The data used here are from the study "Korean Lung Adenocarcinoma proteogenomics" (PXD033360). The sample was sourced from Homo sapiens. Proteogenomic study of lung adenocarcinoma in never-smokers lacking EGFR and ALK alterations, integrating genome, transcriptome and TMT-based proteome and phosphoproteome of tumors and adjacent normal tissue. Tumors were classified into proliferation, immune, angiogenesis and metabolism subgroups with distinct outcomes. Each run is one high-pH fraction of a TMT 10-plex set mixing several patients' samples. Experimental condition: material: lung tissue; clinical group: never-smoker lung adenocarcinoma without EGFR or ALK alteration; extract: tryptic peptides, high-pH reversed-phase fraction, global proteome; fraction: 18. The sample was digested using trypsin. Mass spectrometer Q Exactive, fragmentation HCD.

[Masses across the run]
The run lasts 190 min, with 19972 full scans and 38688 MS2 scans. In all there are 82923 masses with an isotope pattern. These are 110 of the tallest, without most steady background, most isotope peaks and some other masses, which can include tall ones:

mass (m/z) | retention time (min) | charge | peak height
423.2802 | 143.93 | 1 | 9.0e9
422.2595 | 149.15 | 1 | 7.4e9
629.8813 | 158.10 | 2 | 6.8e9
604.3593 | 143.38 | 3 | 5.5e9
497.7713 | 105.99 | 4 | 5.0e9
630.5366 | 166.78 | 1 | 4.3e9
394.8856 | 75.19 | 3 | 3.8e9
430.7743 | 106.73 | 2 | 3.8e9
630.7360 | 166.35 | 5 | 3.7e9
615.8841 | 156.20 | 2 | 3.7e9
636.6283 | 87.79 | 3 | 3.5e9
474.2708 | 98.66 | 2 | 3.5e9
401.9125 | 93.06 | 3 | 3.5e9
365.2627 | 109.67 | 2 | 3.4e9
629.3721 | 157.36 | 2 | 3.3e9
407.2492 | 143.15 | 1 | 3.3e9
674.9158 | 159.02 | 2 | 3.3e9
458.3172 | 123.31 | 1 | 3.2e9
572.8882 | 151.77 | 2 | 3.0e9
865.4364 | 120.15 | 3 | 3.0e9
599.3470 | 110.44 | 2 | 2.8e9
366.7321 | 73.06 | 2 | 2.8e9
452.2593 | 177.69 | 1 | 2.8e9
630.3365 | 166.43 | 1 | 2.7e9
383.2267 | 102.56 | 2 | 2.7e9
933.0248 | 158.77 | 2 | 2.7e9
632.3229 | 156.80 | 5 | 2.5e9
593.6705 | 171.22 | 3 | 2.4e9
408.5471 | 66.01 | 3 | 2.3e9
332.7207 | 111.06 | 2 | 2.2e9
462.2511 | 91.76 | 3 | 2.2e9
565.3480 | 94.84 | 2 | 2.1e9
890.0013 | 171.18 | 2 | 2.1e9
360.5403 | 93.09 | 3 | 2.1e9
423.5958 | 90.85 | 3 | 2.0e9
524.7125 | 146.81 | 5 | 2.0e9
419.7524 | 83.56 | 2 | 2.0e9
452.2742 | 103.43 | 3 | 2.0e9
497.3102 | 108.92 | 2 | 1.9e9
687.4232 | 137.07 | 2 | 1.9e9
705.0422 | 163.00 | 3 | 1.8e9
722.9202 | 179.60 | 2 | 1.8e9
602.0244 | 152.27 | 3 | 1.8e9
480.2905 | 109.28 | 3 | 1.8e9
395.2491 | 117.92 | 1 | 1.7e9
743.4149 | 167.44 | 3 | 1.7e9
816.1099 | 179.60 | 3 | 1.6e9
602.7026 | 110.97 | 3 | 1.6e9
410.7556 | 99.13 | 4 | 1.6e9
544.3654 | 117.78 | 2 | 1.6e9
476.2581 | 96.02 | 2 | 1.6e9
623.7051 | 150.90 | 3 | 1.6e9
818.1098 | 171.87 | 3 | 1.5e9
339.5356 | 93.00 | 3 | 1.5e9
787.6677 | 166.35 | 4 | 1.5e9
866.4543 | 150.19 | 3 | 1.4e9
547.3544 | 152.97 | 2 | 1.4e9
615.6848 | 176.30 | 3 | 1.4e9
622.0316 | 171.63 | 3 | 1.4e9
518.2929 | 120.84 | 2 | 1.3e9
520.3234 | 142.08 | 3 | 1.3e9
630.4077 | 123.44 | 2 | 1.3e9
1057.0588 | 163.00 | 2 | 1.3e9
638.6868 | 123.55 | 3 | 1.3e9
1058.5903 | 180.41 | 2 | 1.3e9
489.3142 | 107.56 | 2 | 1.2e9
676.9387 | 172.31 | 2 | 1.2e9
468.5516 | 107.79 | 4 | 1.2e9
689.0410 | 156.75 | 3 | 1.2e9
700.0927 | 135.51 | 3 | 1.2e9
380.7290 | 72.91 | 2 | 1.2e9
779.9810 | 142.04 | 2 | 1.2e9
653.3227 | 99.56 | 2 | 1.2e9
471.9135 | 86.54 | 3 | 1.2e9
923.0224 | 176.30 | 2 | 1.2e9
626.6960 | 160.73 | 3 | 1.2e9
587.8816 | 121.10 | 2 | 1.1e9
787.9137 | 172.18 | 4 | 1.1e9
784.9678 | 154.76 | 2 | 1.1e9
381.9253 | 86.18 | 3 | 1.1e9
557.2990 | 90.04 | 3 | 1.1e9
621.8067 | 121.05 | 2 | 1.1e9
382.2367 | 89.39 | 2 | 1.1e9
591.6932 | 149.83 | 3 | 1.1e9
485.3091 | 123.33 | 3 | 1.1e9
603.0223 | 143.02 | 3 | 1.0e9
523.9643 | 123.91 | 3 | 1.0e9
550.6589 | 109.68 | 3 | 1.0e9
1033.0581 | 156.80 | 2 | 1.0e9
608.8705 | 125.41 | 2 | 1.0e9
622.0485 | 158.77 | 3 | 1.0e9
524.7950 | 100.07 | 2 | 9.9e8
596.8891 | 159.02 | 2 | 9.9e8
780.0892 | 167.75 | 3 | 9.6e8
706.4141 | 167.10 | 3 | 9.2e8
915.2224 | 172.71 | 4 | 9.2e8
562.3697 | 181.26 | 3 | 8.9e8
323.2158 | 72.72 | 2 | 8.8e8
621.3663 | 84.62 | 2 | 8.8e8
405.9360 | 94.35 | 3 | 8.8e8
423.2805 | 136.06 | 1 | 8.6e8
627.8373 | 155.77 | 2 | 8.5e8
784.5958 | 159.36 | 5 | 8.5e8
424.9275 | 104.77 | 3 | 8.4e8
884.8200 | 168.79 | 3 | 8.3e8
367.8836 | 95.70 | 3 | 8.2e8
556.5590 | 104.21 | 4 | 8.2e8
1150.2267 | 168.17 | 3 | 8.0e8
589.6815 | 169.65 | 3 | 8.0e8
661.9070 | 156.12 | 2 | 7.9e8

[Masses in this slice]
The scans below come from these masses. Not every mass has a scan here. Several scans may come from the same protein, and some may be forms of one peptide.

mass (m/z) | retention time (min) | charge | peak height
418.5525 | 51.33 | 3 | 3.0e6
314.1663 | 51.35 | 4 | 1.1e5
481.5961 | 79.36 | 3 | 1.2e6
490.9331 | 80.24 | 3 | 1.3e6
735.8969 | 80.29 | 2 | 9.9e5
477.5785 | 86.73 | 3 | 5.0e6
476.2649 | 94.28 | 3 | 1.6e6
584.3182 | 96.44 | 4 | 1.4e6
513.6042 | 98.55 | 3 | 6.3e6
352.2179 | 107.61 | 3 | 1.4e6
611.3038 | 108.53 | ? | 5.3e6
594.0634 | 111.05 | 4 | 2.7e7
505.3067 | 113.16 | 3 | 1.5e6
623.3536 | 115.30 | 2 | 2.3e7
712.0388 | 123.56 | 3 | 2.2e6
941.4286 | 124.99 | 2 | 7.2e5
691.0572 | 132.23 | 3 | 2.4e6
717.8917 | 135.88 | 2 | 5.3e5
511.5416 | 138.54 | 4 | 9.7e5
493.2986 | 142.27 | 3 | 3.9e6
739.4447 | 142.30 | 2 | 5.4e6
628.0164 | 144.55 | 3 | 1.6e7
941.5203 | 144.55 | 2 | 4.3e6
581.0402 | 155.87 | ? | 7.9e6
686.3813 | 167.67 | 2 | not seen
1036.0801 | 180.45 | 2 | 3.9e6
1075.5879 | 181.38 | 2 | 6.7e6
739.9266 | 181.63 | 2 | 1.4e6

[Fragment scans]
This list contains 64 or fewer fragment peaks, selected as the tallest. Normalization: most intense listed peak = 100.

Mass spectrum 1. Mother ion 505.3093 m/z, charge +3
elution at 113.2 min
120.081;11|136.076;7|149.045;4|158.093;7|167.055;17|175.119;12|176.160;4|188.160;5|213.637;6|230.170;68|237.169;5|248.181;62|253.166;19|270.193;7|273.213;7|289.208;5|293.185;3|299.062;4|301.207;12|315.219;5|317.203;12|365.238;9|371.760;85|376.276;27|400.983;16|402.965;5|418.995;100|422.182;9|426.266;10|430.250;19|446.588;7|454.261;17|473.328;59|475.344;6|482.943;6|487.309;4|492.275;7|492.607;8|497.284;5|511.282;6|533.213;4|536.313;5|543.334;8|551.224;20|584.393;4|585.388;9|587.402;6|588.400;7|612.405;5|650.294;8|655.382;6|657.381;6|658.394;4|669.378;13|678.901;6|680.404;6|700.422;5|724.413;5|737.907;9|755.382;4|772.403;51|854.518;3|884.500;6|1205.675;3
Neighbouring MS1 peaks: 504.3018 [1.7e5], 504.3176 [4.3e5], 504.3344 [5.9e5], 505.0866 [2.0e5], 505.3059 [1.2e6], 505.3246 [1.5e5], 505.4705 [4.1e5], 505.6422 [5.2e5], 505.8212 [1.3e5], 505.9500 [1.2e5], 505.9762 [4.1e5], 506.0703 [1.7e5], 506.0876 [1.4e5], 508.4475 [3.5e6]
Ranking:
- (tmt)-AELNDIRPK(tmt)	high, 99%
From: Dystrophin (DMD, P11532)
Labelled peaks: 376.276 [y1] | 473.328 [y2] | 237.169 [y2²⁺] | 315.219 [y3²⁺] | 371.760 [y4²⁺] | 301.207 [b1] | 430.250 [b2] | 543.334 [b3] | 657.381 [b4] | 772.403 [b5] | 612.405 [y3-NH3] | 755.382 [b5-NH3] | 273.213 [a1] | 230.170 [intact tag]

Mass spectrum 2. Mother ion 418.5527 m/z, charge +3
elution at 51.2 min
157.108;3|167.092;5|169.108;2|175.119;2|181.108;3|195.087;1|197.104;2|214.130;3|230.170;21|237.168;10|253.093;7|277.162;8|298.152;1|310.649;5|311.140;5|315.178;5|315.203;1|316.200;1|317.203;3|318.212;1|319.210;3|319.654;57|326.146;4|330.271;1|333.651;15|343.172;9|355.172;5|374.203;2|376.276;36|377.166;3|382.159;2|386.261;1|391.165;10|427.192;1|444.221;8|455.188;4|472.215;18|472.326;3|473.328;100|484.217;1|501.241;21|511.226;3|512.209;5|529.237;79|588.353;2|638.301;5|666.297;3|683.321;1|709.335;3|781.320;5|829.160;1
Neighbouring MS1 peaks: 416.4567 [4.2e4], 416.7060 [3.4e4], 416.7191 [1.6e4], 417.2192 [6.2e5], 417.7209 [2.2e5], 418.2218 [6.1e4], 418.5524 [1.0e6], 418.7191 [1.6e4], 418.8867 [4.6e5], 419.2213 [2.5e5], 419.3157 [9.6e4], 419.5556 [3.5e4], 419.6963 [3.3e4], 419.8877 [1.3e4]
Ranking:
- RGEEGHDPK(tmt)	high, 99%
From: Heterogeneous nuclear ribonucleoprotein A3 (HNRNPA3, P51991)
Labelled peaks: 376.276 [y1] | 473.328 [y2] | 237.168 [y2²⁺] | 588.353 [y3] | 214.130 [b2] | 343.172 [b3] | 472.215 [b4] | 529.237 [b5] | 666.297 [b6] | 333.651 [b6²⁺] | 781.320 [b7] | 391.165 [b7²⁺] | 197.104 [b2-NH3] | 326.146 [b3-NH3] | 455.188 [b4-NH3] | 511.226 [b5-H2O] | 512.209 [b5-NH3] | 382.159 [b7-H2O²⁺] | 315.178 [a3] | 444.221 [a4] | 501.241 [a5] | 638.301 [a6] | 167.092 [int GH-CO] | 195.087 [int GH] | 253.093 [int HD] | 230.170 [intact tag]

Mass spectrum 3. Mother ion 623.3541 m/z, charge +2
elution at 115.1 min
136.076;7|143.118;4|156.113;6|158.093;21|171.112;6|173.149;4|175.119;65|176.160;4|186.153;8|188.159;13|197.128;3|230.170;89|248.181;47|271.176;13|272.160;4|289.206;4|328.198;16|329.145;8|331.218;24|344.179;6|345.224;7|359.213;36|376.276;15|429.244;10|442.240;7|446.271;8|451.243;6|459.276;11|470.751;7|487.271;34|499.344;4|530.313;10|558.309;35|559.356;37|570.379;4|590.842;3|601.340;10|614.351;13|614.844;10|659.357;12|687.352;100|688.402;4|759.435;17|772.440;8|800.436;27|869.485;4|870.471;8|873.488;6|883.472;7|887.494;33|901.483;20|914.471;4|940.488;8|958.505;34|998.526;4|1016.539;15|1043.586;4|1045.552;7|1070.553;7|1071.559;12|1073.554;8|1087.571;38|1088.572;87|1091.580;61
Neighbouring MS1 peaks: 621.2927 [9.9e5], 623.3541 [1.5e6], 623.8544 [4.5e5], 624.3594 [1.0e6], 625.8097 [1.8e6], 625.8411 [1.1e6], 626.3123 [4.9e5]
Ranking:
- (tmt)-EQAELTGLR	high, 99%
From: Serine/threonine-protein phosphatase PGAM5, mitochondrial (PGAM5, Q96HS1)
Labelled peaks: 175.119 [y1] | 345.224 [y3] | 446.271 [y4] | 559.356 [y5] | 688.402 [y6] | 759.435 [y7] | 887.494 [y8] | 359.213 [b1] | 487.271 [b2] | 558.309 [b3] | 687.352 [b4] | 800.436 [b5] | 901.483 [b6] | 958.505 [b7] | 158.093 [y1-NH3] | 271.176 [y2-NH3] | 328.198 [y3-NH3] | 429.244 [y4-NH3] | 869.485 [y8-H2O] | 870.471 [y8-NH3] | 883.472 [b6-H2O] | 940.488 [b7-H2O] | 331.218 [a1] | 459.276 [a2] | 530.313 [a3] | 659.357 [a4] | 772.440 [a5] | 873.488 [a6] | 614.351 [prec-H2O²⁺] | 614.844 [prec-NH3²⁺] | 143.118 [int GL-CO] | 171.112 [int GL] | 272.160 [int LTG] | 329.145 [int QAE] | 344.179 [int ELT] | 230.170 [intact tag]

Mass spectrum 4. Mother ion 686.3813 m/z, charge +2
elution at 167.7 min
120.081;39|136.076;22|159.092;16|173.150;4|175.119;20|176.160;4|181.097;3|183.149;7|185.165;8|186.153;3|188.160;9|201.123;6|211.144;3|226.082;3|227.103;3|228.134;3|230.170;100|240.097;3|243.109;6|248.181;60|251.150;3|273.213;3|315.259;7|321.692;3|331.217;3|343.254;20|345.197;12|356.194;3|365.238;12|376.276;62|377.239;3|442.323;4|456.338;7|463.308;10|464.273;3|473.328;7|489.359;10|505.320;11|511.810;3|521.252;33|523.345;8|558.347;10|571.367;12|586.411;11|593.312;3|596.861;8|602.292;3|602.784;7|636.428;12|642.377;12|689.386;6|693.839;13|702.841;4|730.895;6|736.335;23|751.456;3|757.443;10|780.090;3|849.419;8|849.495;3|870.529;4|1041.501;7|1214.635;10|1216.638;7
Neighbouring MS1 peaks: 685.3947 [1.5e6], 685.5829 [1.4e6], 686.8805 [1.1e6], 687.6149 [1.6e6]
Ranking:
- (tmt)-DFEDLFK(tmt)	fairly high, 95%
From: Dystrophin (DMD, P11532)
Labelled peaks: 376.276 [y1] | 523.345 [y2] | 636.428 [y3] | 751.456 [y4] | 345.197 [b1] | 736.335 [b4] | 849.419 [b5] | 464.273 [a2] | 593.312 [a3] | 120.081 [imm(F)] | 230.170 [intact tag]

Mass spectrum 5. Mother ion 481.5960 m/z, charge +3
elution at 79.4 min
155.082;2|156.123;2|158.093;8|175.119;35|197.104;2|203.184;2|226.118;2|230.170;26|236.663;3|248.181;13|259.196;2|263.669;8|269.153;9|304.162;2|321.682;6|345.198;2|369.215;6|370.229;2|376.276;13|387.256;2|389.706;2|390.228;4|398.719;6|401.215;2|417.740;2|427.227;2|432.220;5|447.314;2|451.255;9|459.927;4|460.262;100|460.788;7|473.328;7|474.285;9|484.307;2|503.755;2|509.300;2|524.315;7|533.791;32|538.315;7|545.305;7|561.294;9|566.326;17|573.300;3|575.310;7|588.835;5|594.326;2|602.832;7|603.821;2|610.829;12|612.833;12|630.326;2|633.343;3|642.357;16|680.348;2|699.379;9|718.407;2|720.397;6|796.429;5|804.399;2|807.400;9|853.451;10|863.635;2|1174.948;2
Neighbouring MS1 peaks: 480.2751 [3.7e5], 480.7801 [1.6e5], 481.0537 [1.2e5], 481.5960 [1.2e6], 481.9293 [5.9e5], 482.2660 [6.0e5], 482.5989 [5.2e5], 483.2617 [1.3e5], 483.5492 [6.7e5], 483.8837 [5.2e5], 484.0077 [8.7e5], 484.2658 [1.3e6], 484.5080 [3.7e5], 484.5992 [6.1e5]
Ranking:
- (tmt)-M(ox)GRGPGPLQER	high, 99%
From: Matrin-3 (MATR3, P43243)
Labelled peaks: 175.119 [y1] | 304.162 [y2] | 432.220 [y3] | 545.305 [y4] | 642.357 [y5] | 321.682 [y5²⁺] | 699.379 [y6] | 796.429 [y7] | 398.719 [y7²⁺] | 853.451 [y8] | 427.227 [y8²⁺] | 533.791 [y10²⁺] | 401.215 [b6²⁺] | 158.093 [y1-NH3] | 370.229 [b2-CH4SO] | 573.300 [b3-NH3] | 630.326 [b4-NH3] | 460.262 [prec-CH4SO³⁺] | 230.170 [intact tag]

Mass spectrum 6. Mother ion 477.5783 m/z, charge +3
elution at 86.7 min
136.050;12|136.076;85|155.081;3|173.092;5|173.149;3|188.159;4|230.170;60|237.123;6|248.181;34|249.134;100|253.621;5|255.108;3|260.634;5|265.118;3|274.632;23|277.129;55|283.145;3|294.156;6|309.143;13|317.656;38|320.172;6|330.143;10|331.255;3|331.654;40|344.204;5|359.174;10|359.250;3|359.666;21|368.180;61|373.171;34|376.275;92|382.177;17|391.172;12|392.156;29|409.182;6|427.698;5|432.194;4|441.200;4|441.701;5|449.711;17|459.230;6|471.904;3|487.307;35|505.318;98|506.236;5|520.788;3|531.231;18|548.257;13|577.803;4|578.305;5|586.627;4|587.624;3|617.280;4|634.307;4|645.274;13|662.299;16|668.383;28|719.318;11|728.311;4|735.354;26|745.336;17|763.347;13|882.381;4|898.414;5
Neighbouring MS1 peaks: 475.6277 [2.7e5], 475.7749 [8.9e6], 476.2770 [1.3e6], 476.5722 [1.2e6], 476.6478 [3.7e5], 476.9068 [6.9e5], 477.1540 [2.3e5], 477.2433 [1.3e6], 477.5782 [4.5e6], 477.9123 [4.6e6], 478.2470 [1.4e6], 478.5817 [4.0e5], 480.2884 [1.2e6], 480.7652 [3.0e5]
Ranking:
- (tmt)-M(ox)QEEYEK(tmt)	fairly high, 95%
From: Cilia- and flagella-associated protein 57 (CFAP57, Q96MR6)
Labelled peaks: 376.275 [y1] | 505.318 [y2] | 668.383 [y3] | 634.307 [b3] | 763.347 [b4] | 359.250 [y1-NH3] | 487.307 [y2-H2O] | 617.280 [b3-NH3] | 745.336 [b4-H2O] | 735.354 [a4] | 471.904 [prec-NH3³⁺] | 136.076 [imm(Y)] | 230.170 [intact tag]

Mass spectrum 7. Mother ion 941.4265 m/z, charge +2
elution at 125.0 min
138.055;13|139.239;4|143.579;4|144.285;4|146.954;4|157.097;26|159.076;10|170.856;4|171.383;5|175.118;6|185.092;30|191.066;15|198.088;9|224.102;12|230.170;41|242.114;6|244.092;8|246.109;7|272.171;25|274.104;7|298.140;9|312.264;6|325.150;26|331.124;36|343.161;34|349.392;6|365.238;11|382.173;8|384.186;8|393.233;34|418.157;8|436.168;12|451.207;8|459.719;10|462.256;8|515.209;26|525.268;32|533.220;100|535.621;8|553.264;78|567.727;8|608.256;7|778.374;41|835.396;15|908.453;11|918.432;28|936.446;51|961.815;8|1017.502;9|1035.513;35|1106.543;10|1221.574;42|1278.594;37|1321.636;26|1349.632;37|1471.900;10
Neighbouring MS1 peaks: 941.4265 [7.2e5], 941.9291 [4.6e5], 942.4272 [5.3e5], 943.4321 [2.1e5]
Ranking:
- (tmt)-YC(cam)PQGTVADGAPSGTGD	high, 99%
From: Calponin-2 (CNN2, Q99439)
Labelled peaks: 191.066 [y2] | 436.168 [y5] | 533.220 [y6] | 393.233 [b1] | 553.264 [b2] | 778.374 [b4] | 835.396 [b5] | 936.446 [b6] | 1035.513 [b7] | 1106.543 [b8] | 1221.574 [b9] | 1278.594 [b10] | 1349.632 [b11] | 274.104 [y3-H2O] | 331.124 [y4-H2O] | 418.157 [y5-H2O] | 515.209 [y6-H2O] | 918.432 [b6-H2O] | 1017.502 [b7-H2O] | 365.238 [a1] | 525.268 [a2] | 908.453 [a6] | 1321.636 [a11] | 157.097 [int PS-CO] | 159.076 [int GT] | 185.092 [int PS] | 224.102 [int PSG-H2O] | 242.114 [int PSG] | 244.092 [int ADG] | 246.109 [int SGT] | 343.161 [int VADG] | 384.186 [int PQGT] | 230.170 [intact tag]

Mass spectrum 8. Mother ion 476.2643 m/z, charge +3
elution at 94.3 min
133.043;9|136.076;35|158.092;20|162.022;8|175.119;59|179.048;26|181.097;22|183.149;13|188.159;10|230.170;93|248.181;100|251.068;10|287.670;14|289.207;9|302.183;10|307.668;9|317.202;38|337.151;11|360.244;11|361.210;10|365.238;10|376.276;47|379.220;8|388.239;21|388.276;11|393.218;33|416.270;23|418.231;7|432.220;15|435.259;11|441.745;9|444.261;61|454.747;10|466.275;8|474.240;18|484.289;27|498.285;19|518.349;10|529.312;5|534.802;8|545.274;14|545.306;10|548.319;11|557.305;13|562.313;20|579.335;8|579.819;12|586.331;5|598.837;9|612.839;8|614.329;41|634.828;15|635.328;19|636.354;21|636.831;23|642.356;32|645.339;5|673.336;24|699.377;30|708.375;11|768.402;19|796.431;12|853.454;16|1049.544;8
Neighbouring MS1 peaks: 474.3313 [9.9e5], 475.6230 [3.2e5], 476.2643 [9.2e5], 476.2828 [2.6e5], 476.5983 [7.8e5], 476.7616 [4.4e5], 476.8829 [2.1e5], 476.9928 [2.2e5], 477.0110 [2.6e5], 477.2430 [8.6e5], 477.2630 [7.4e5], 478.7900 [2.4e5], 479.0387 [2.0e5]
Compared with scan 5, the neutral mass is about 16.00 Da lighter. Recurring here: scan 5's y1, y3, y4, y5, y6, y7 and y8. Moved by the same mass, divided by the ion's charge: scan 5's b6²⁺ to 393.218.
Ranking:
- (tmt)-MGRGPGPLQER	high, 99%
From: Matrin-3 (MATR3, P43243)
Labelled peaks: 175.119 [y1] | 432.220 [y3] | 545.306 [y4] | 642.356 [y5] | 699.377 [y6] | 796.431 [y7] | 853.454 [y8] | 361.210 [b1] | 418.231 [b2] | 287.670 [b3²⁺] | 393.218 [b6²⁺] | 441.745 [b7²⁺] | 498.285 [b8²⁺] | 562.313 [b9²⁺] | 158.092 [y1-NH3] | 1049.544 [y10-NH3] | 557.305 [b3-NH3] | 614.329 [b4-NH3] | 307.668 [b4-NH3²⁺] | 768.402 [b6-NH3] | 230.170 [intact tag]

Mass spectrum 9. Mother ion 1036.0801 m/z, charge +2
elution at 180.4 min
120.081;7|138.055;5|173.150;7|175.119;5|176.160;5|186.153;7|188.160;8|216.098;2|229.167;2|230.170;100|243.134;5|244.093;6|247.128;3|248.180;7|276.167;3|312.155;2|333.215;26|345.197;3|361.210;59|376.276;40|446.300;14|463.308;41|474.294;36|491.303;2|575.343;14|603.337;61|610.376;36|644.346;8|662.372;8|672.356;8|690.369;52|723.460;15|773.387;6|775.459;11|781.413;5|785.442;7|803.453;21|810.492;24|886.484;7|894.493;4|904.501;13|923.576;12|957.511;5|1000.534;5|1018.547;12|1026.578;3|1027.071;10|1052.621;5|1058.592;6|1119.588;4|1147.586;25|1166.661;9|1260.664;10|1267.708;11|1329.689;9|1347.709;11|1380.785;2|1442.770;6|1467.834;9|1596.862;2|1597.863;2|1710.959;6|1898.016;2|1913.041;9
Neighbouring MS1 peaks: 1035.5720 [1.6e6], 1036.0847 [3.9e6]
Ranking:
- (tmt)-MLESITNELSLFSK(tmt) isolated at M+1	high, 99%
From: Enhancer of mRNA-decapping protein 3 (EDC3, Q96F86)
Labelled peaks: 376.276 [y1] | 463.308 [y2] | 610.376 [y3] | 723.460 [y4] | 810.492 [y5] | 923.576 [y6] | 1052.621 [y7] | 1166.661 [y8] | 1267.708 [y9] | 1380.785 [y10] | 1467.834 [y11] | 1596.862 [y12] | 361.210 [b1] | 474.294 [b2] | 603.337 [b3] | 690.369 [b4] | 803.453 [b5] | 904.501 [b6] | 1018.547 [b7] | 1147.586 [b8] | 1260.664 [b9] | 1347.709 [b10] | 672.356 [b4-H2O] | 785.442 [b5-H2O] | 886.484 [b6-H2O] | 1000.534 [b7-H2O] | 1329.689 [b10-H2O] | 1442.770 [b11-H2O] | 333.215 [a1] | 446.300 [a2] | 575.343 [a3] | 662.372 [a4] | 775.459 [a5] | 1119.588 [a8] | 1026.578 [prec-H2O²⁺] | 1027.071 [prec-NH3²⁺] | 216.098 [int TN] | 243.134 [int LE] | 244.093 [int NE] | 120.081 [imm(F)] | 230.170 [intact tag] | 1597.863 [y12 M+1]

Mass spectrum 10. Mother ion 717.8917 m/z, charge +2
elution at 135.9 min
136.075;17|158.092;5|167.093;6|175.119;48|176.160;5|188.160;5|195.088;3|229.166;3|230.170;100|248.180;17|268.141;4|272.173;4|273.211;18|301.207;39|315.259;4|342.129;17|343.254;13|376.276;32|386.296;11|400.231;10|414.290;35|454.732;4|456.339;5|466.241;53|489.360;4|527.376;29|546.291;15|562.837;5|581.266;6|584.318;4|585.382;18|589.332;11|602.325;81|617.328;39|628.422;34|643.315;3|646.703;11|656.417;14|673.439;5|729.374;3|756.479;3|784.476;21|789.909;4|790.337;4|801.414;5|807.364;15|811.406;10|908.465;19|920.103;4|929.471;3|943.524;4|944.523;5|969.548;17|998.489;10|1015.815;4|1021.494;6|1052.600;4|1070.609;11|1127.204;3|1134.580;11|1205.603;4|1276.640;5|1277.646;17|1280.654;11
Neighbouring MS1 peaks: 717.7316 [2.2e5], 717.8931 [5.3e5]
Ranking:
- (tmt)-ALLTPEDYQR	high, 99%
From: RanBP-type and C3HC4-type zinc finger-containing protein 1 (RBCK1, Q9BYM8)
Labelled peaks: 175.119 [y1] | 466.241 [y3] | 581.266 [y4] | 807.364 [y6] | 1021.494 [y8] | 1134.580 [y9] | 301.207 [b1] | 414.290 [b2] | 527.376 [b3] | 628.422 [b4] | 969.548 [b7] | 158.092 [y1-NH3] | 790.337 [y6-NH3] | 273.211 [a1] | 386.296 [a2] | 342.129 [int PED] | 136.075 [imm(Y)] | 230.170 [intact tag]

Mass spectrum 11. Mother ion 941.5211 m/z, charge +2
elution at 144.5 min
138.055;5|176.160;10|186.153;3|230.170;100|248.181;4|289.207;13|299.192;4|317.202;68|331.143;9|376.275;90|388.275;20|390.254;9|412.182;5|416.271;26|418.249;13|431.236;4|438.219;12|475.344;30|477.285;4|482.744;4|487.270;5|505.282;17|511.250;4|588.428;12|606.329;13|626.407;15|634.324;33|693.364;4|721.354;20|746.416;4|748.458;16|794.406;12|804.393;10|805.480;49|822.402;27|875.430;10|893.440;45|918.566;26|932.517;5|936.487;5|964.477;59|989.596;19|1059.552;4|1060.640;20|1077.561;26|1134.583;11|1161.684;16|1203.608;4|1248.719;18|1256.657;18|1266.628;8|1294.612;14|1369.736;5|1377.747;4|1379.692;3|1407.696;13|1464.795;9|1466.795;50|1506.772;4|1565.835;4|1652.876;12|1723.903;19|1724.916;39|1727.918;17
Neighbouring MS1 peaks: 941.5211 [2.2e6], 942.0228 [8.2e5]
Ranking:
- (tmt)-STSESTAALGC(cam)LVK(tmt)	high, 99%
From: Immunoglobulin heavy constant gamma 2 (IGHG2, P01859) (or a close relative)
Labelled peaks: 376.275 [y1] | 475.344 [y2] | 588.428 [y3] | 748.458 [y4] | 805.480 [y5] | 918.566 [y6] | 989.596 [y7] | 1060.640 [y8] | 1161.684 [y9] | 1248.719 [y10] | 1377.747 [y11] | 1464.795 [y12] | 1565.835 [y13] | 317.202 [b1] | 418.249 [b2] | 505.282 [b3] | 634.324 [b4] | 721.354 [b5] | 822.402 [b6] | 893.440 [b7] | 964.477 [b8] | 1077.561 [b9] | 1134.583 [b10] | 1294.612 [b11] | 1407.696 [b12] | 1506.772 [b13] | 487.270 [b3-H2O] | 804.393 [b6-H2O] | 875.430 [b7-H2O] | 1059.552 [b9-H2O] | 289.207 [a1] | 390.254 [a2] | 477.285 [a3] | 606.329 [a4] | 693.364 [a5] | 794.406 [a6] | 936.487 [a8] | 932.517 [prec-H2O²⁺] | 331.143 [int LGC(cam)] | 230.170 [intact tag]

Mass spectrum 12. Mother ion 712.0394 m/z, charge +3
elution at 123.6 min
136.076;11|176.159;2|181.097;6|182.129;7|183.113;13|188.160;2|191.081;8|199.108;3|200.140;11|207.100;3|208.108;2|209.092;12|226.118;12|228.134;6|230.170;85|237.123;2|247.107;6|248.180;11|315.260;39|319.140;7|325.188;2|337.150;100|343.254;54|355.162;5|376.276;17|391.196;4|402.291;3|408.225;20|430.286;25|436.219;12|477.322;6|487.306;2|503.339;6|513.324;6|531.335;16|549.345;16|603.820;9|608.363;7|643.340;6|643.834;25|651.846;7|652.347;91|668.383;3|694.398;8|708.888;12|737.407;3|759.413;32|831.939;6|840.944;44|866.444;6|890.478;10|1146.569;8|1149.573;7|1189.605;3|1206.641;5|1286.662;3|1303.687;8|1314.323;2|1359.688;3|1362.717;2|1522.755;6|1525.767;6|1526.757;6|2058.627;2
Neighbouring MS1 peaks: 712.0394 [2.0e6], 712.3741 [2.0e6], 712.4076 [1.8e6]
Ranking:
- EPQVYTLPPSREEMTK(tmt)	high, 99%
From: Immunoglobulin heavy constant gamma 2 (IGHG2, P01859) (or a close relative)
Labelled peaks: 376.276 [y1] | 477.322 [y2] | 608.363 [y3] | 737.407 [y4] | 866.444 [y5] | 1206.641 [y8] | 603.820 [y8²⁺] | 1303.687 [y9] | 652.347 [y9²⁺] | 708.888 [y10²⁺] | 759.413 [y11²⁺] | 840.944 [y12²⁺] | 890.478 [y13²⁺] | 355.162 [b3] | 1526.757 [b13] | 1189.605 [y8-NH3] | 1286.662 [y9-NH3] | 643.340 [y9-H2O²⁺] | 643.834 [y9-NH3²⁺] | 831.939 [y12-H2O²⁺] | 209.092 [b2-H2O] | 337.150 [b3-H2O] | 436.219 [b4-H2O] | 199.108 [a2] | 200.140 [int QV-CO] | 226.118 [int PQ] | 228.134 [int QV] | 325.188 [int PQV] | 391.196 [int QVY] | 136.076 [imm(Y)] | 230.170 [intact tag]

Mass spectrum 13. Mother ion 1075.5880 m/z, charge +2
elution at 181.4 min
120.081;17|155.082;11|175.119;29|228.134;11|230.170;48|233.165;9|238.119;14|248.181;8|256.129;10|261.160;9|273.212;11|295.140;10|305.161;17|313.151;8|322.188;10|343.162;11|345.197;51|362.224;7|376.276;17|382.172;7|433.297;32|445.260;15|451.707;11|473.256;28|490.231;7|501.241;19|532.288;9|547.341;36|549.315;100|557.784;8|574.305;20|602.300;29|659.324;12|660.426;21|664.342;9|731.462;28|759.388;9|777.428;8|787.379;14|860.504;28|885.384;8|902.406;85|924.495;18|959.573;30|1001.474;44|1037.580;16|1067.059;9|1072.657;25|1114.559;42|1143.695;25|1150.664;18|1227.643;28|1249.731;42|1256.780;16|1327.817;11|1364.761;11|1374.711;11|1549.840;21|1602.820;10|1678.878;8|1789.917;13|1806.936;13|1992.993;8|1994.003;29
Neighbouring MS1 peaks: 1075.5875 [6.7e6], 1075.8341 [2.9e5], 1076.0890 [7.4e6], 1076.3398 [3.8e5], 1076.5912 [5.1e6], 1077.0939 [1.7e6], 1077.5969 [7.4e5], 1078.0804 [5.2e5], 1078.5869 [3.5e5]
Ranking:
- GPGTSFEFALAIVEALNGK(tmt)	high, 98%
From: Parkinson disease protein 7 (PARK7, Q99497)
Labelled peaks: 376.276 [y1] | 433.297 [y2] | 547.341 [y3] | 660.426 [y4] | 731.462 [y5] | 860.504 [y6] | 959.573 [y7] | 1072.657 [y8] | 1143.695 [y9] | 1256.780 [y10] | 1327.817 [y11] | 155.082 [b2] | 313.151 [b4] | 295.140 [b4-H2O] | 382.172 [b5-H2O] | 238.119 [int PGT-H2O] | 256.129 [int PGT] | 343.162 [int PGTS] | 490.231 [int PGTSF] | 120.081 [imm(F)] | 230.170 [intact tag]

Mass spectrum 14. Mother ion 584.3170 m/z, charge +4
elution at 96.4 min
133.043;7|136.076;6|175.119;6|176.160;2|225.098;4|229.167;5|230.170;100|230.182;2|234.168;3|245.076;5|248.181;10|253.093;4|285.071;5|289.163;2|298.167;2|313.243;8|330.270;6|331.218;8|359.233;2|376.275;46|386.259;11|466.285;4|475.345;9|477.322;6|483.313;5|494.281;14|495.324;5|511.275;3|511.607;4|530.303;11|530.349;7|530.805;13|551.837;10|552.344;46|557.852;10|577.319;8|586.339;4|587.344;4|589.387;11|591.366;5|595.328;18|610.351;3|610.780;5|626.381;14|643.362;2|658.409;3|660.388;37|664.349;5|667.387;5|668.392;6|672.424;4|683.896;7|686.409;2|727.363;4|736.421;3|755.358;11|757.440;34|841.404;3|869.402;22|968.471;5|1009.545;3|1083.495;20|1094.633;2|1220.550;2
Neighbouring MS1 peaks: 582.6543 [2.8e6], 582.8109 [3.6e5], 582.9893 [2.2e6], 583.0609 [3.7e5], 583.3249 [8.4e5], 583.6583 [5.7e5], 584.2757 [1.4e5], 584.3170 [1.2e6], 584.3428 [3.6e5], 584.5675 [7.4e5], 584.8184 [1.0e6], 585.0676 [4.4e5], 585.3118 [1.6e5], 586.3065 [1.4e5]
Ranking:
- (tmt)-TYTC(cam)NVDHK(tmt)PS(-h2o)NTK(tmt)	fairly high, 90%
From: Immunoglobulin heavy constant gamma 2 (IGHG2, P01859) (or a close relative)
Labelled peaks: 376.275 [y1] | 477.322 [y2] | 591.366 [y3] | 660.388 [y4] | 757.440 [y5] | 557.852 [y6²⁺] | 626.381 [y7²⁺] | 683.896 [y8²⁺] | 331.218 [b1] | 494.281 [b2] | 595.328 [b3] | 755.358 [b4] | 869.402 [b5] | 968.471 [b6] | 1083.495 [b7] | 1220.550 [b8] | 610.780 [b8²⁺] | 643.362 [y4-NH3] | 577.319 [b3-H2O] | 466.285 [a2] | 727.363 [a4] | 841.404 [a5] | 225.098 [int DH-CO] | 253.093 [int DH] | 495.324 [int HK(tmt)] | 610.351 [int DHK(tmt)] | 133.043 [imm(C(cam))] | 136.076 [imm(Y)] | 230.170 [intact tag]

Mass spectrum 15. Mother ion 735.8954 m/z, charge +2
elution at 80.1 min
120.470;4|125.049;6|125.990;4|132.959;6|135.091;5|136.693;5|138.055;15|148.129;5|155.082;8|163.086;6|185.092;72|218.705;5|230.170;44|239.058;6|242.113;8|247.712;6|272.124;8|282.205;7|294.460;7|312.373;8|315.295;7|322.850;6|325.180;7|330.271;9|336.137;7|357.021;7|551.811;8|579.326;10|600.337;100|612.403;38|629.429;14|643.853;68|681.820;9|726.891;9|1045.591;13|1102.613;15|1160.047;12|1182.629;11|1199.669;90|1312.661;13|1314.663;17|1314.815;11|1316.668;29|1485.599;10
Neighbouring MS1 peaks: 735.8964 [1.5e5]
Ranking:
- (ac)-AASPGSGSANPRK(tmt)	fairly high, 90%
From: CREB-regulated transcription coactivator 3 (CRTC3, Q6UUV7)
Labelled peaks: 629.429 [y3] | 1045.591 [y8] | 1102.613 [y9] | 551.811 [y9²⁺] | 1199.669 [y10] | 600.337 [y10²⁺] | 643.853 [y11²⁺] | 185.092 [b2] | 272.124 [b3] | 612.403 [y3-NH3] | 726.891 [prec-H2O²⁺] | 155.082 [int PG] | 242.113 [int SPG] | 230.170 [intact tag]

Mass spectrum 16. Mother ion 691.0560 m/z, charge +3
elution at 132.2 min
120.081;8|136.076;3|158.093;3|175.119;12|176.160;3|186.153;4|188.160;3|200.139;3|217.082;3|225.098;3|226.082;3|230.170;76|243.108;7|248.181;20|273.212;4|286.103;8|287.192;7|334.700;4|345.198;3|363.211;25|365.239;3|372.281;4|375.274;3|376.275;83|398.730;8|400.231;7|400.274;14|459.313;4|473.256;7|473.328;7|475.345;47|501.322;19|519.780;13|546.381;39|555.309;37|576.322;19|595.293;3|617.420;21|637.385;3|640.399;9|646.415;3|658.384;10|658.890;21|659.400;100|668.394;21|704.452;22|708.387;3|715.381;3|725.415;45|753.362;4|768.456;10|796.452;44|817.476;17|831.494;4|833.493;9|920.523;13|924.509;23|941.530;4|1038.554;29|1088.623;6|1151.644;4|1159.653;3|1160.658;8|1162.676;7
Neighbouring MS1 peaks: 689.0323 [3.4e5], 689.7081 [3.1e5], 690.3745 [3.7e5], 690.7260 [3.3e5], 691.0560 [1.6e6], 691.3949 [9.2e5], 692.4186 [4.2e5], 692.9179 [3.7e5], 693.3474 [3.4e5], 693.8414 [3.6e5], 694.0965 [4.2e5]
Ranking:
- (tmt)-PGGNLGAQNLSESAAVK(tmt)	high, 98%
From: Parkinson disease protein 7 (PARK7, Q99497)
Labelled peaks: 376.275 [y1] | 475.345 [y2] | 546.381 [y3] | 617.420 [y4] | 704.452 [y5] | 833.493 [y6] | 920.523 [y7] | 555.309 [b4] | 668.394 [b5] | 725.415 [b6] | 796.452 [b7] | 924.509 [b8] | 1038.554 [b9] | 1151.644 [b10] | 708.387 [b6-NH3] | 640.399 [a5] | 768.456 [a7] | 217.082 [int SE] | 243.108 [int QN] | 230.170 [intact tag]

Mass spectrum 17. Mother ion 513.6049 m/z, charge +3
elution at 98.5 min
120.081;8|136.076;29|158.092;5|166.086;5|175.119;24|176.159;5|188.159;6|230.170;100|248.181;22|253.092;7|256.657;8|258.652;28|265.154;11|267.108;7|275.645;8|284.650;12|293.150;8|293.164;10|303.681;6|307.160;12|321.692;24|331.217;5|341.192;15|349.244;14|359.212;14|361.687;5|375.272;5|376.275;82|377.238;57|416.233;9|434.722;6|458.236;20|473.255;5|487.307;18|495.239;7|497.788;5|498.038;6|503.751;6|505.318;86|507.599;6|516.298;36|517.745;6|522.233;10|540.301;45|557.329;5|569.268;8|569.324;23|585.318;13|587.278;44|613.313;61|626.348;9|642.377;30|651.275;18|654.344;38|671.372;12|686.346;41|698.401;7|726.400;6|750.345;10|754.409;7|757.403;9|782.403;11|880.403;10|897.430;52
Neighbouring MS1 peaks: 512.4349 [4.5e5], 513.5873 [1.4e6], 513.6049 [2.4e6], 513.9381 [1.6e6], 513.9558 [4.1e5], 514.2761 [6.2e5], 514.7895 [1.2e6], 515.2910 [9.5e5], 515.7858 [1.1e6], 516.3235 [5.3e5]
Ranking:
- (tmt)-FYNQDHEK(tmt)	high, 99%
From: RAC-alpha serine/threonine-protein kinase (AKT1, P31749) (or a close relative)
Labelled peaks: 376.275 [y1] | 505.318 [y2] | 642.377 [y3] | 321.692 [y3²⁺] | 757.403 [y4] | 377.238 [b1] | 540.301 [b2] | 654.344 [b3] | 782.403 [b4] | 897.430 [b5] | 517.745 [b6²⁺] | 487.307 [y2-H2O] | 434.722 [y5-NH3²⁺] | 880.403 [b5-NH3] | 349.244 [a1] | 626.348 [a3] | 754.409 [a4] | 507.599 [prec-H2O³⁺] | 253.092 [int DH] | 267.108 [int HE] | 120.081 [imm(F)] | 136.076 [imm(Y)] | 230.170 [intact tag]

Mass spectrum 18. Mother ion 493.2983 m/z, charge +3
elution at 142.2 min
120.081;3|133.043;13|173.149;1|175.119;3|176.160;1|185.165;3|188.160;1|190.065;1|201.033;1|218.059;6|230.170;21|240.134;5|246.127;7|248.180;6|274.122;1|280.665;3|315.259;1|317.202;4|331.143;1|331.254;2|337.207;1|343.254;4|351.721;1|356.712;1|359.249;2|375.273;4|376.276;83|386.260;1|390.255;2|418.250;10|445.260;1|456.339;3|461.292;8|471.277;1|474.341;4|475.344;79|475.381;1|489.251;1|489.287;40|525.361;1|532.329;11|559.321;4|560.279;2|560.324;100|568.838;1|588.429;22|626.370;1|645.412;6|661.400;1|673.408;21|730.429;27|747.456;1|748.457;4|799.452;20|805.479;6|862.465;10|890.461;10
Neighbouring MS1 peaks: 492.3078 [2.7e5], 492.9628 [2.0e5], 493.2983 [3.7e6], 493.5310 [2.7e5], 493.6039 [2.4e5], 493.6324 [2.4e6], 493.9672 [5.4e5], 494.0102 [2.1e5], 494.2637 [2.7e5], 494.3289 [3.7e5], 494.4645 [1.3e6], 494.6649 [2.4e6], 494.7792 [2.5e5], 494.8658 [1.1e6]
Against scan 11, this peptide measures about 404.15 Da lighter. Shared peaks include scan 11's b1, b2, y1, y2, y3, y4 and y5. Shifted by that mass: that scan's b7 to 489.287 (b3 here), b8 to 560.324 (b4 here), b9 to 673.408 (b5 here), b10 to 730.429 (b6 here), b11 to 890.461 (b7 here).
Ranking:
- (tmt)-STAALGC(cam)LVK(tmt)	high, 99%
From: Immunoglobulin heavy constant gamma 2 (IGHG2, P01859) (or a close relative)
Labelled peaks: 376.276 [y1] | 475.344 [y2] | 588.429 [y3] | 748.457 [y4] | 805.479 [y5] | 317.202 [b1] | 418.250 [b2] | 489.287 [b3] | 560.324 [b4] | 673.408 [b5] | 730.429 [b6] | 890.461 [b7] | 359.249 [y1-NH3] | 471.277 [b3-H2O] | 390.255 [a2] | 461.292 [a3] | 532.329 [a4] | 645.412 [a5] | 862.465 [a7] | 190.065 [int GC(cam)-CO] | 218.059 [int GC(cam)] | 246.127 [int C(cam)L-CO] | 274.122 [int C(cam)L] | 331.143 [int LGC(cam)] | 133.043 [imm(C(cam))] | 230.170 [intact tag]

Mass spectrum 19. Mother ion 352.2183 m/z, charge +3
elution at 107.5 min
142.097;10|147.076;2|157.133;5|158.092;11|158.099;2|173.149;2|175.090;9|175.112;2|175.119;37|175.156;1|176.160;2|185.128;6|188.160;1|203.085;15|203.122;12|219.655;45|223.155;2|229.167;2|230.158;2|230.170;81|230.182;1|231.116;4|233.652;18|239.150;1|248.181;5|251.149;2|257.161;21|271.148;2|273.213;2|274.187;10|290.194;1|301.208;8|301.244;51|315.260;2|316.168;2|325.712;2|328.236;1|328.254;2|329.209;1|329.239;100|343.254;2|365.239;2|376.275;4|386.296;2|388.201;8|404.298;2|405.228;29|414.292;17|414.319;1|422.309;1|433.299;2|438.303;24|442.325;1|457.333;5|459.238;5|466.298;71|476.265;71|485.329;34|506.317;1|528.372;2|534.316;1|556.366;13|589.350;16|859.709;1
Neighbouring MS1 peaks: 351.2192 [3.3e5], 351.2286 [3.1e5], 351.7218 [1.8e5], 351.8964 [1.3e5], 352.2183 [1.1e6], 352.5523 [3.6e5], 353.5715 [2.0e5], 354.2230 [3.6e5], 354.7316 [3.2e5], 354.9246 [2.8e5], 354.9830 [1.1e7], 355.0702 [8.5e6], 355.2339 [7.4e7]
Ranking:
- (tmt)-VHLAMVR	high, 99%
From: Eukaryotic elongation factor 2 kinase (EEF2K, O00418)
Labelled peaks: 175.119 [y1] | 274.187 [y2] | 405.228 [y3] | 476.265 [y4] | 589.350 [y5] | 329.239 [b1] | 466.298 [b2] | 233.652 [b2²⁺] | 290.194 [b3²⁺] | 325.712 [b4²⁺] | 158.092 [y1-NH3] | 257.161 [y2-NH3] | 388.201 [y3-NH3] | 459.238 [y4-NH3] | 301.244 [a1] | 438.303 [a2] | 157.133 [int LA-CO] | 175.090 [int AM-CO] | 185.128 [int LA] | 203.085 [int AM] | 203.122 [int MV-CO] | 223.155 [int HL-CO] | 231.116 [int MV] | 251.149 [int HL] | 316.168 [int LAM] | 230.170 [intact tag]

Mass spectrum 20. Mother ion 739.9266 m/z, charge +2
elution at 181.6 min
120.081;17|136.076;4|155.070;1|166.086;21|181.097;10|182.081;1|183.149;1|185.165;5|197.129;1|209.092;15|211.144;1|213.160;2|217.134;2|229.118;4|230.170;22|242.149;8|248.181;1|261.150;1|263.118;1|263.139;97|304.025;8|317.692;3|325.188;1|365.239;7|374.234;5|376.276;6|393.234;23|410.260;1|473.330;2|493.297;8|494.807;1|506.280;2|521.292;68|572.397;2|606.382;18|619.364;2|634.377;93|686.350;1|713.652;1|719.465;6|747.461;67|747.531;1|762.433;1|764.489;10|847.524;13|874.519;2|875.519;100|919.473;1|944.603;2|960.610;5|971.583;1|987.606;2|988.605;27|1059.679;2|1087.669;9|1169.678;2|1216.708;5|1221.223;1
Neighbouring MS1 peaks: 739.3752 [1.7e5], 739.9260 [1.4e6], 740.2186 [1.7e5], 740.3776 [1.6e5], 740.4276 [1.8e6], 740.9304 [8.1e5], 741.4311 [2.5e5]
Ranking:
- (tmt)-YQLLQLVEPF	high, 99%
From: Matrin-3 (MATR3, P43243)
Labelled peaks: 166.086 [y1] | 263.139 [y2] | 393.234 [b1] | 521.292 [b2] | 634.377 [b3] | 747.461 [b4] | 875.519 [b5] | 988.605 [b6] | 1087.669 [b7] | 1216.708 [b8] | 971.583 [b6-NH3] | 365.239 [a1] | 493.297 [a2] | 606.382 [a3] | 719.465 [a4] | 847.524 [a5] | 960.610 [a6] | 1059.679 [a7] | 185.165 [int LV-CO] | 213.160 [int LV] | 229.118 [int VE] | 242.149 [int QL] | 120.081 [imm(F)] | 136.076 [imm(Y)] | 230.170 [intact tag]

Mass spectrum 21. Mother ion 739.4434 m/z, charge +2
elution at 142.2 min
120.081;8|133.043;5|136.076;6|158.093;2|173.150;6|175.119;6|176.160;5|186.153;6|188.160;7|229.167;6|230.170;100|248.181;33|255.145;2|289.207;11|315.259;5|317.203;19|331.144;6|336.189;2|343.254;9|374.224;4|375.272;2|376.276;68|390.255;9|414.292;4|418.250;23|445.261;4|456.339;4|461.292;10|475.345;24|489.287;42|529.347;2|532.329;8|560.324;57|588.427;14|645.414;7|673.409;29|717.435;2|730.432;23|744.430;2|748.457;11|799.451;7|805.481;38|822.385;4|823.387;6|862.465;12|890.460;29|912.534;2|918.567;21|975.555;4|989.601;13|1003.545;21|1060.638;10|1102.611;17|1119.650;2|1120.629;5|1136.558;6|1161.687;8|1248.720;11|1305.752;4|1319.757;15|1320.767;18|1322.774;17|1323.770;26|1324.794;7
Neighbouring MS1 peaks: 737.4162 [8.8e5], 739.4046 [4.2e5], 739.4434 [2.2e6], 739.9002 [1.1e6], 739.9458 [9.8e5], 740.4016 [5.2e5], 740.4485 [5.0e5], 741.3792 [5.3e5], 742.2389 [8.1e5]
Same neutral mass as scan 18, in a different charge state and at about the same time. Shared peaks include that scan's b5, b6, b7, y1, y2, y3, y4 and y5.
Ranking:
- (tmt)-STAALGC(cam)LVK(tmt)	high, 99%
From: Immunoglobulin heavy constant gamma 2 (IGHG2, P01859) (or a close relative)
Labelled peaks: 376.276 [y1] | 475.345 [y2] | 588.427 [y3] | 748.457 [y4] | 805.481 [y5] | 918.567 [y6] | 989.601 [y7] | 1060.638 [y8] | 1161.687 [y9] | 317.203 [b1] | 418.250 [b2] | 489.287 [b3] | 560.324 [b4] | 673.409 [b5] | 730.432 [b6] | 890.460 [b7] | 1003.545 [b8] | 1102.611 [b9] | 289.207 [a1] | 390.255 [a2] | 461.292 [a3] | 532.329 [a4] | 645.414 [a5] | 862.465 [a7] | 975.555 [a8] | 331.144 [int LGC(cam)] | 133.043 [imm(C(cam))] | 230.170 [intact tag]

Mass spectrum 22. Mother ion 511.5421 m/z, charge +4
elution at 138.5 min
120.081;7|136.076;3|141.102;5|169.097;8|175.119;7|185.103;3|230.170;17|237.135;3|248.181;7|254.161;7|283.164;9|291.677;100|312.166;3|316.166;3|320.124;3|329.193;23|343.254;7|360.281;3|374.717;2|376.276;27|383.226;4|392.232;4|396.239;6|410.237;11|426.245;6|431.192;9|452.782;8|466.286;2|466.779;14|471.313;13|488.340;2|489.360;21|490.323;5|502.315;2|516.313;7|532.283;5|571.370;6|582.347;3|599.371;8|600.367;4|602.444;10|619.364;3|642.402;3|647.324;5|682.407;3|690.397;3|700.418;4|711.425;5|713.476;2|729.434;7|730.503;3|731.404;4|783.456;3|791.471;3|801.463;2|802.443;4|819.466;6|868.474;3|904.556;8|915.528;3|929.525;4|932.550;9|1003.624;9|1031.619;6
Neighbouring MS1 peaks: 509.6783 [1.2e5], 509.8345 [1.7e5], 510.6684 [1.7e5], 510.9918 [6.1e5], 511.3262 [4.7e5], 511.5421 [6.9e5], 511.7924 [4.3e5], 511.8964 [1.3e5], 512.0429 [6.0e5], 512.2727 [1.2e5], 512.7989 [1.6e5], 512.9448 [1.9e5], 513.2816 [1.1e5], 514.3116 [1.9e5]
Ranking:
- (tmt)-RQFSALVPAFDPRPGR	high, 99%
From: E3 ubiquitin-protein ligase HECTD1 (HECTD1, Q9ULT8)
Labelled peaks: 175.119 [y1] | 329.193 [y3] | 582.347 [y5] | 291.677 [y5²⁺] | 374.717 [b4²⁺] | 819.466 [b5] | 410.237 [b5²⁺] | 932.550 [b6] | 466.779 [b6²⁺] | 1031.619 [b7] | 516.313 [b7²⁺] | 731.404 [b11²⁺] | 312.166 [y3-NH3] | 283.164 [y5-NH3²⁺] | 801.463 [b5-H2O] | 802.443 [b5-NH3] | 915.528 [b6-NH3] | 791.471 [a5] | 904.556 [a6] | 1003.624 [a7] | 141.102 [int PA-CO] | 169.097 [int PA] | 254.161 [int PR] | 316.166 [int PAF] | 431.192 [int PAFD] | 120.081 [imm(F)] | 230.170 [intact tag]
Further peaks fit a co-eluting peptide: (tmt)-LQQTTQLIK(tmt) (3+), giving 376.276 [y1] | 471.313 [b2] | 489.360 [y2] | 599.371 [b3] | 602.444 [y3] | 700.418 [b4] | 730.503 [y4] | 929.525 [b6]

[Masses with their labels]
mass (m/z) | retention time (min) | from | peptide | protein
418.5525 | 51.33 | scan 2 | RGEEGHDPK(tmt) | HNRNPA3
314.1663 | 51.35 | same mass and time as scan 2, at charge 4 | RGEEGHDPK(tmt) | HNRNPA3
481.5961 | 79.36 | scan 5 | (tmt)-M(ox)GRGPGPLQER | MATR3
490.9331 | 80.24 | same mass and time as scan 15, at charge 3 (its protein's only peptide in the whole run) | (ac)-AASPGSGSANPRK(tmt) | CRTC3 (rests on one peptide)
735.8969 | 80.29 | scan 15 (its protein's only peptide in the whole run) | (ac)-AASPGSGSANPRK(tmt) | CRTC3 (rests on one peptide)
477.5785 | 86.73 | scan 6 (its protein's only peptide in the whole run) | (tmt)-M(ox)QEEYEK(tmt) | CFAP57 (rests on one peptide)
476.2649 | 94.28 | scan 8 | (tmt)-MGRGPGPLQER | MATR3
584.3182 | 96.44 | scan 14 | (tmt)-TYTC(cam)NVDHK(tmt)PS(-h2o)NTK(tmt) | IGHG2 (or a close relative)
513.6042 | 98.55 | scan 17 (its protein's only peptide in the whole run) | (tmt)-FYNQDHEK(tmt) | AKT1 (or a close relative) (rests on one peptide)
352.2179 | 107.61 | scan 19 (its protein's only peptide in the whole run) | (tmt)-VHLAMVR | EEF2K (rests on one peptide)
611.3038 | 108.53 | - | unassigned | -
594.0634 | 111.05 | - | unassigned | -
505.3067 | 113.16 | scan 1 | (tmt)-AELNDIRPK(tmt) | DMD
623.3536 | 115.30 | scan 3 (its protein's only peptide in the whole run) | (tmt)-EQAELTGLR | PGAM5 (rests on one peptide)
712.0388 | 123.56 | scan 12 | EPQVYTLPPSREEMTK(tmt) | IGHG2 (or a close relative)
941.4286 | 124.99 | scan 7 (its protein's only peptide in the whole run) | (tmt)-YC(cam)PQGTVADGAPSGTGD | CNN2 (rests on one peptide)
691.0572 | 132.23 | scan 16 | (tmt)-PGGNLGAQNLSESAAVK(tmt) | PARK7
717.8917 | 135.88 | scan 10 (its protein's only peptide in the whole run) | (tmt)-ALLTPEDYQR | RBCK1 (rests on one peptide)
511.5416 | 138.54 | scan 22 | (tmt)-RQFSALVPAFDPRPGR | HECTD1
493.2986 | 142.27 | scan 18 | (tmt)-STAALGC(cam)LVK(tmt) | IGHG2 (or a close relative)
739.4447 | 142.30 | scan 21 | (tmt)-STAALGC(cam)LVK(tmt) | IGHG2 (or a close relative)
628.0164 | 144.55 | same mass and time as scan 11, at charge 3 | (tmt)-STSESTAALGC(cam)LVK(tmt) | IGHG2 (or a close relative)
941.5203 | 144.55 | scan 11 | (tmt)-STSESTAALGC(cam)LVK(tmt) | IGHG2 (or a close relative)
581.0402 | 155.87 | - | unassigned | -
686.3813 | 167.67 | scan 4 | (tmt)-DFEDLFK(tmt) | DMD
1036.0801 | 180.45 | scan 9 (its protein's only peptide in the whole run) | (tmt)-MLESITNELSLFSK(tmt) isolated at M+1 | EDC3 (rests on one peptide)
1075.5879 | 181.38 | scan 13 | GPGTSFEFALAIVEALNGK(tmt) | PARK7
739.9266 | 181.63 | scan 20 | (tmt)-YQLLQLVEPF | MATR3

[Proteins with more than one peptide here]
- Scans 1 and 4: 2 peptides of Dystrophin (DMD, P11532). These scans cover residues 1722-1730 and 2027-2033 of its 3685 residues.
- Scans 5, 8 and 20: 2 peptides of Matrin-3 (MATR3, P43243). These scans cover residues 253-263 and 413-422 of its 847 residues.
- Scans 11, 12, 14, 18 and 21: 4 peptides of Immunoglobulin heavy constant gamma 2 (IGHG2, P01859). These scans cover residues 17-30, 80-93 and 224-239 of its 395 residues. Each could also come from a close relative.
- Scans 13 and 16: 2 peptides of Parkinson disease protein 7 (PARK7, Q99497). These scans cover residues 73-89 and 157-175 of its 189 residues.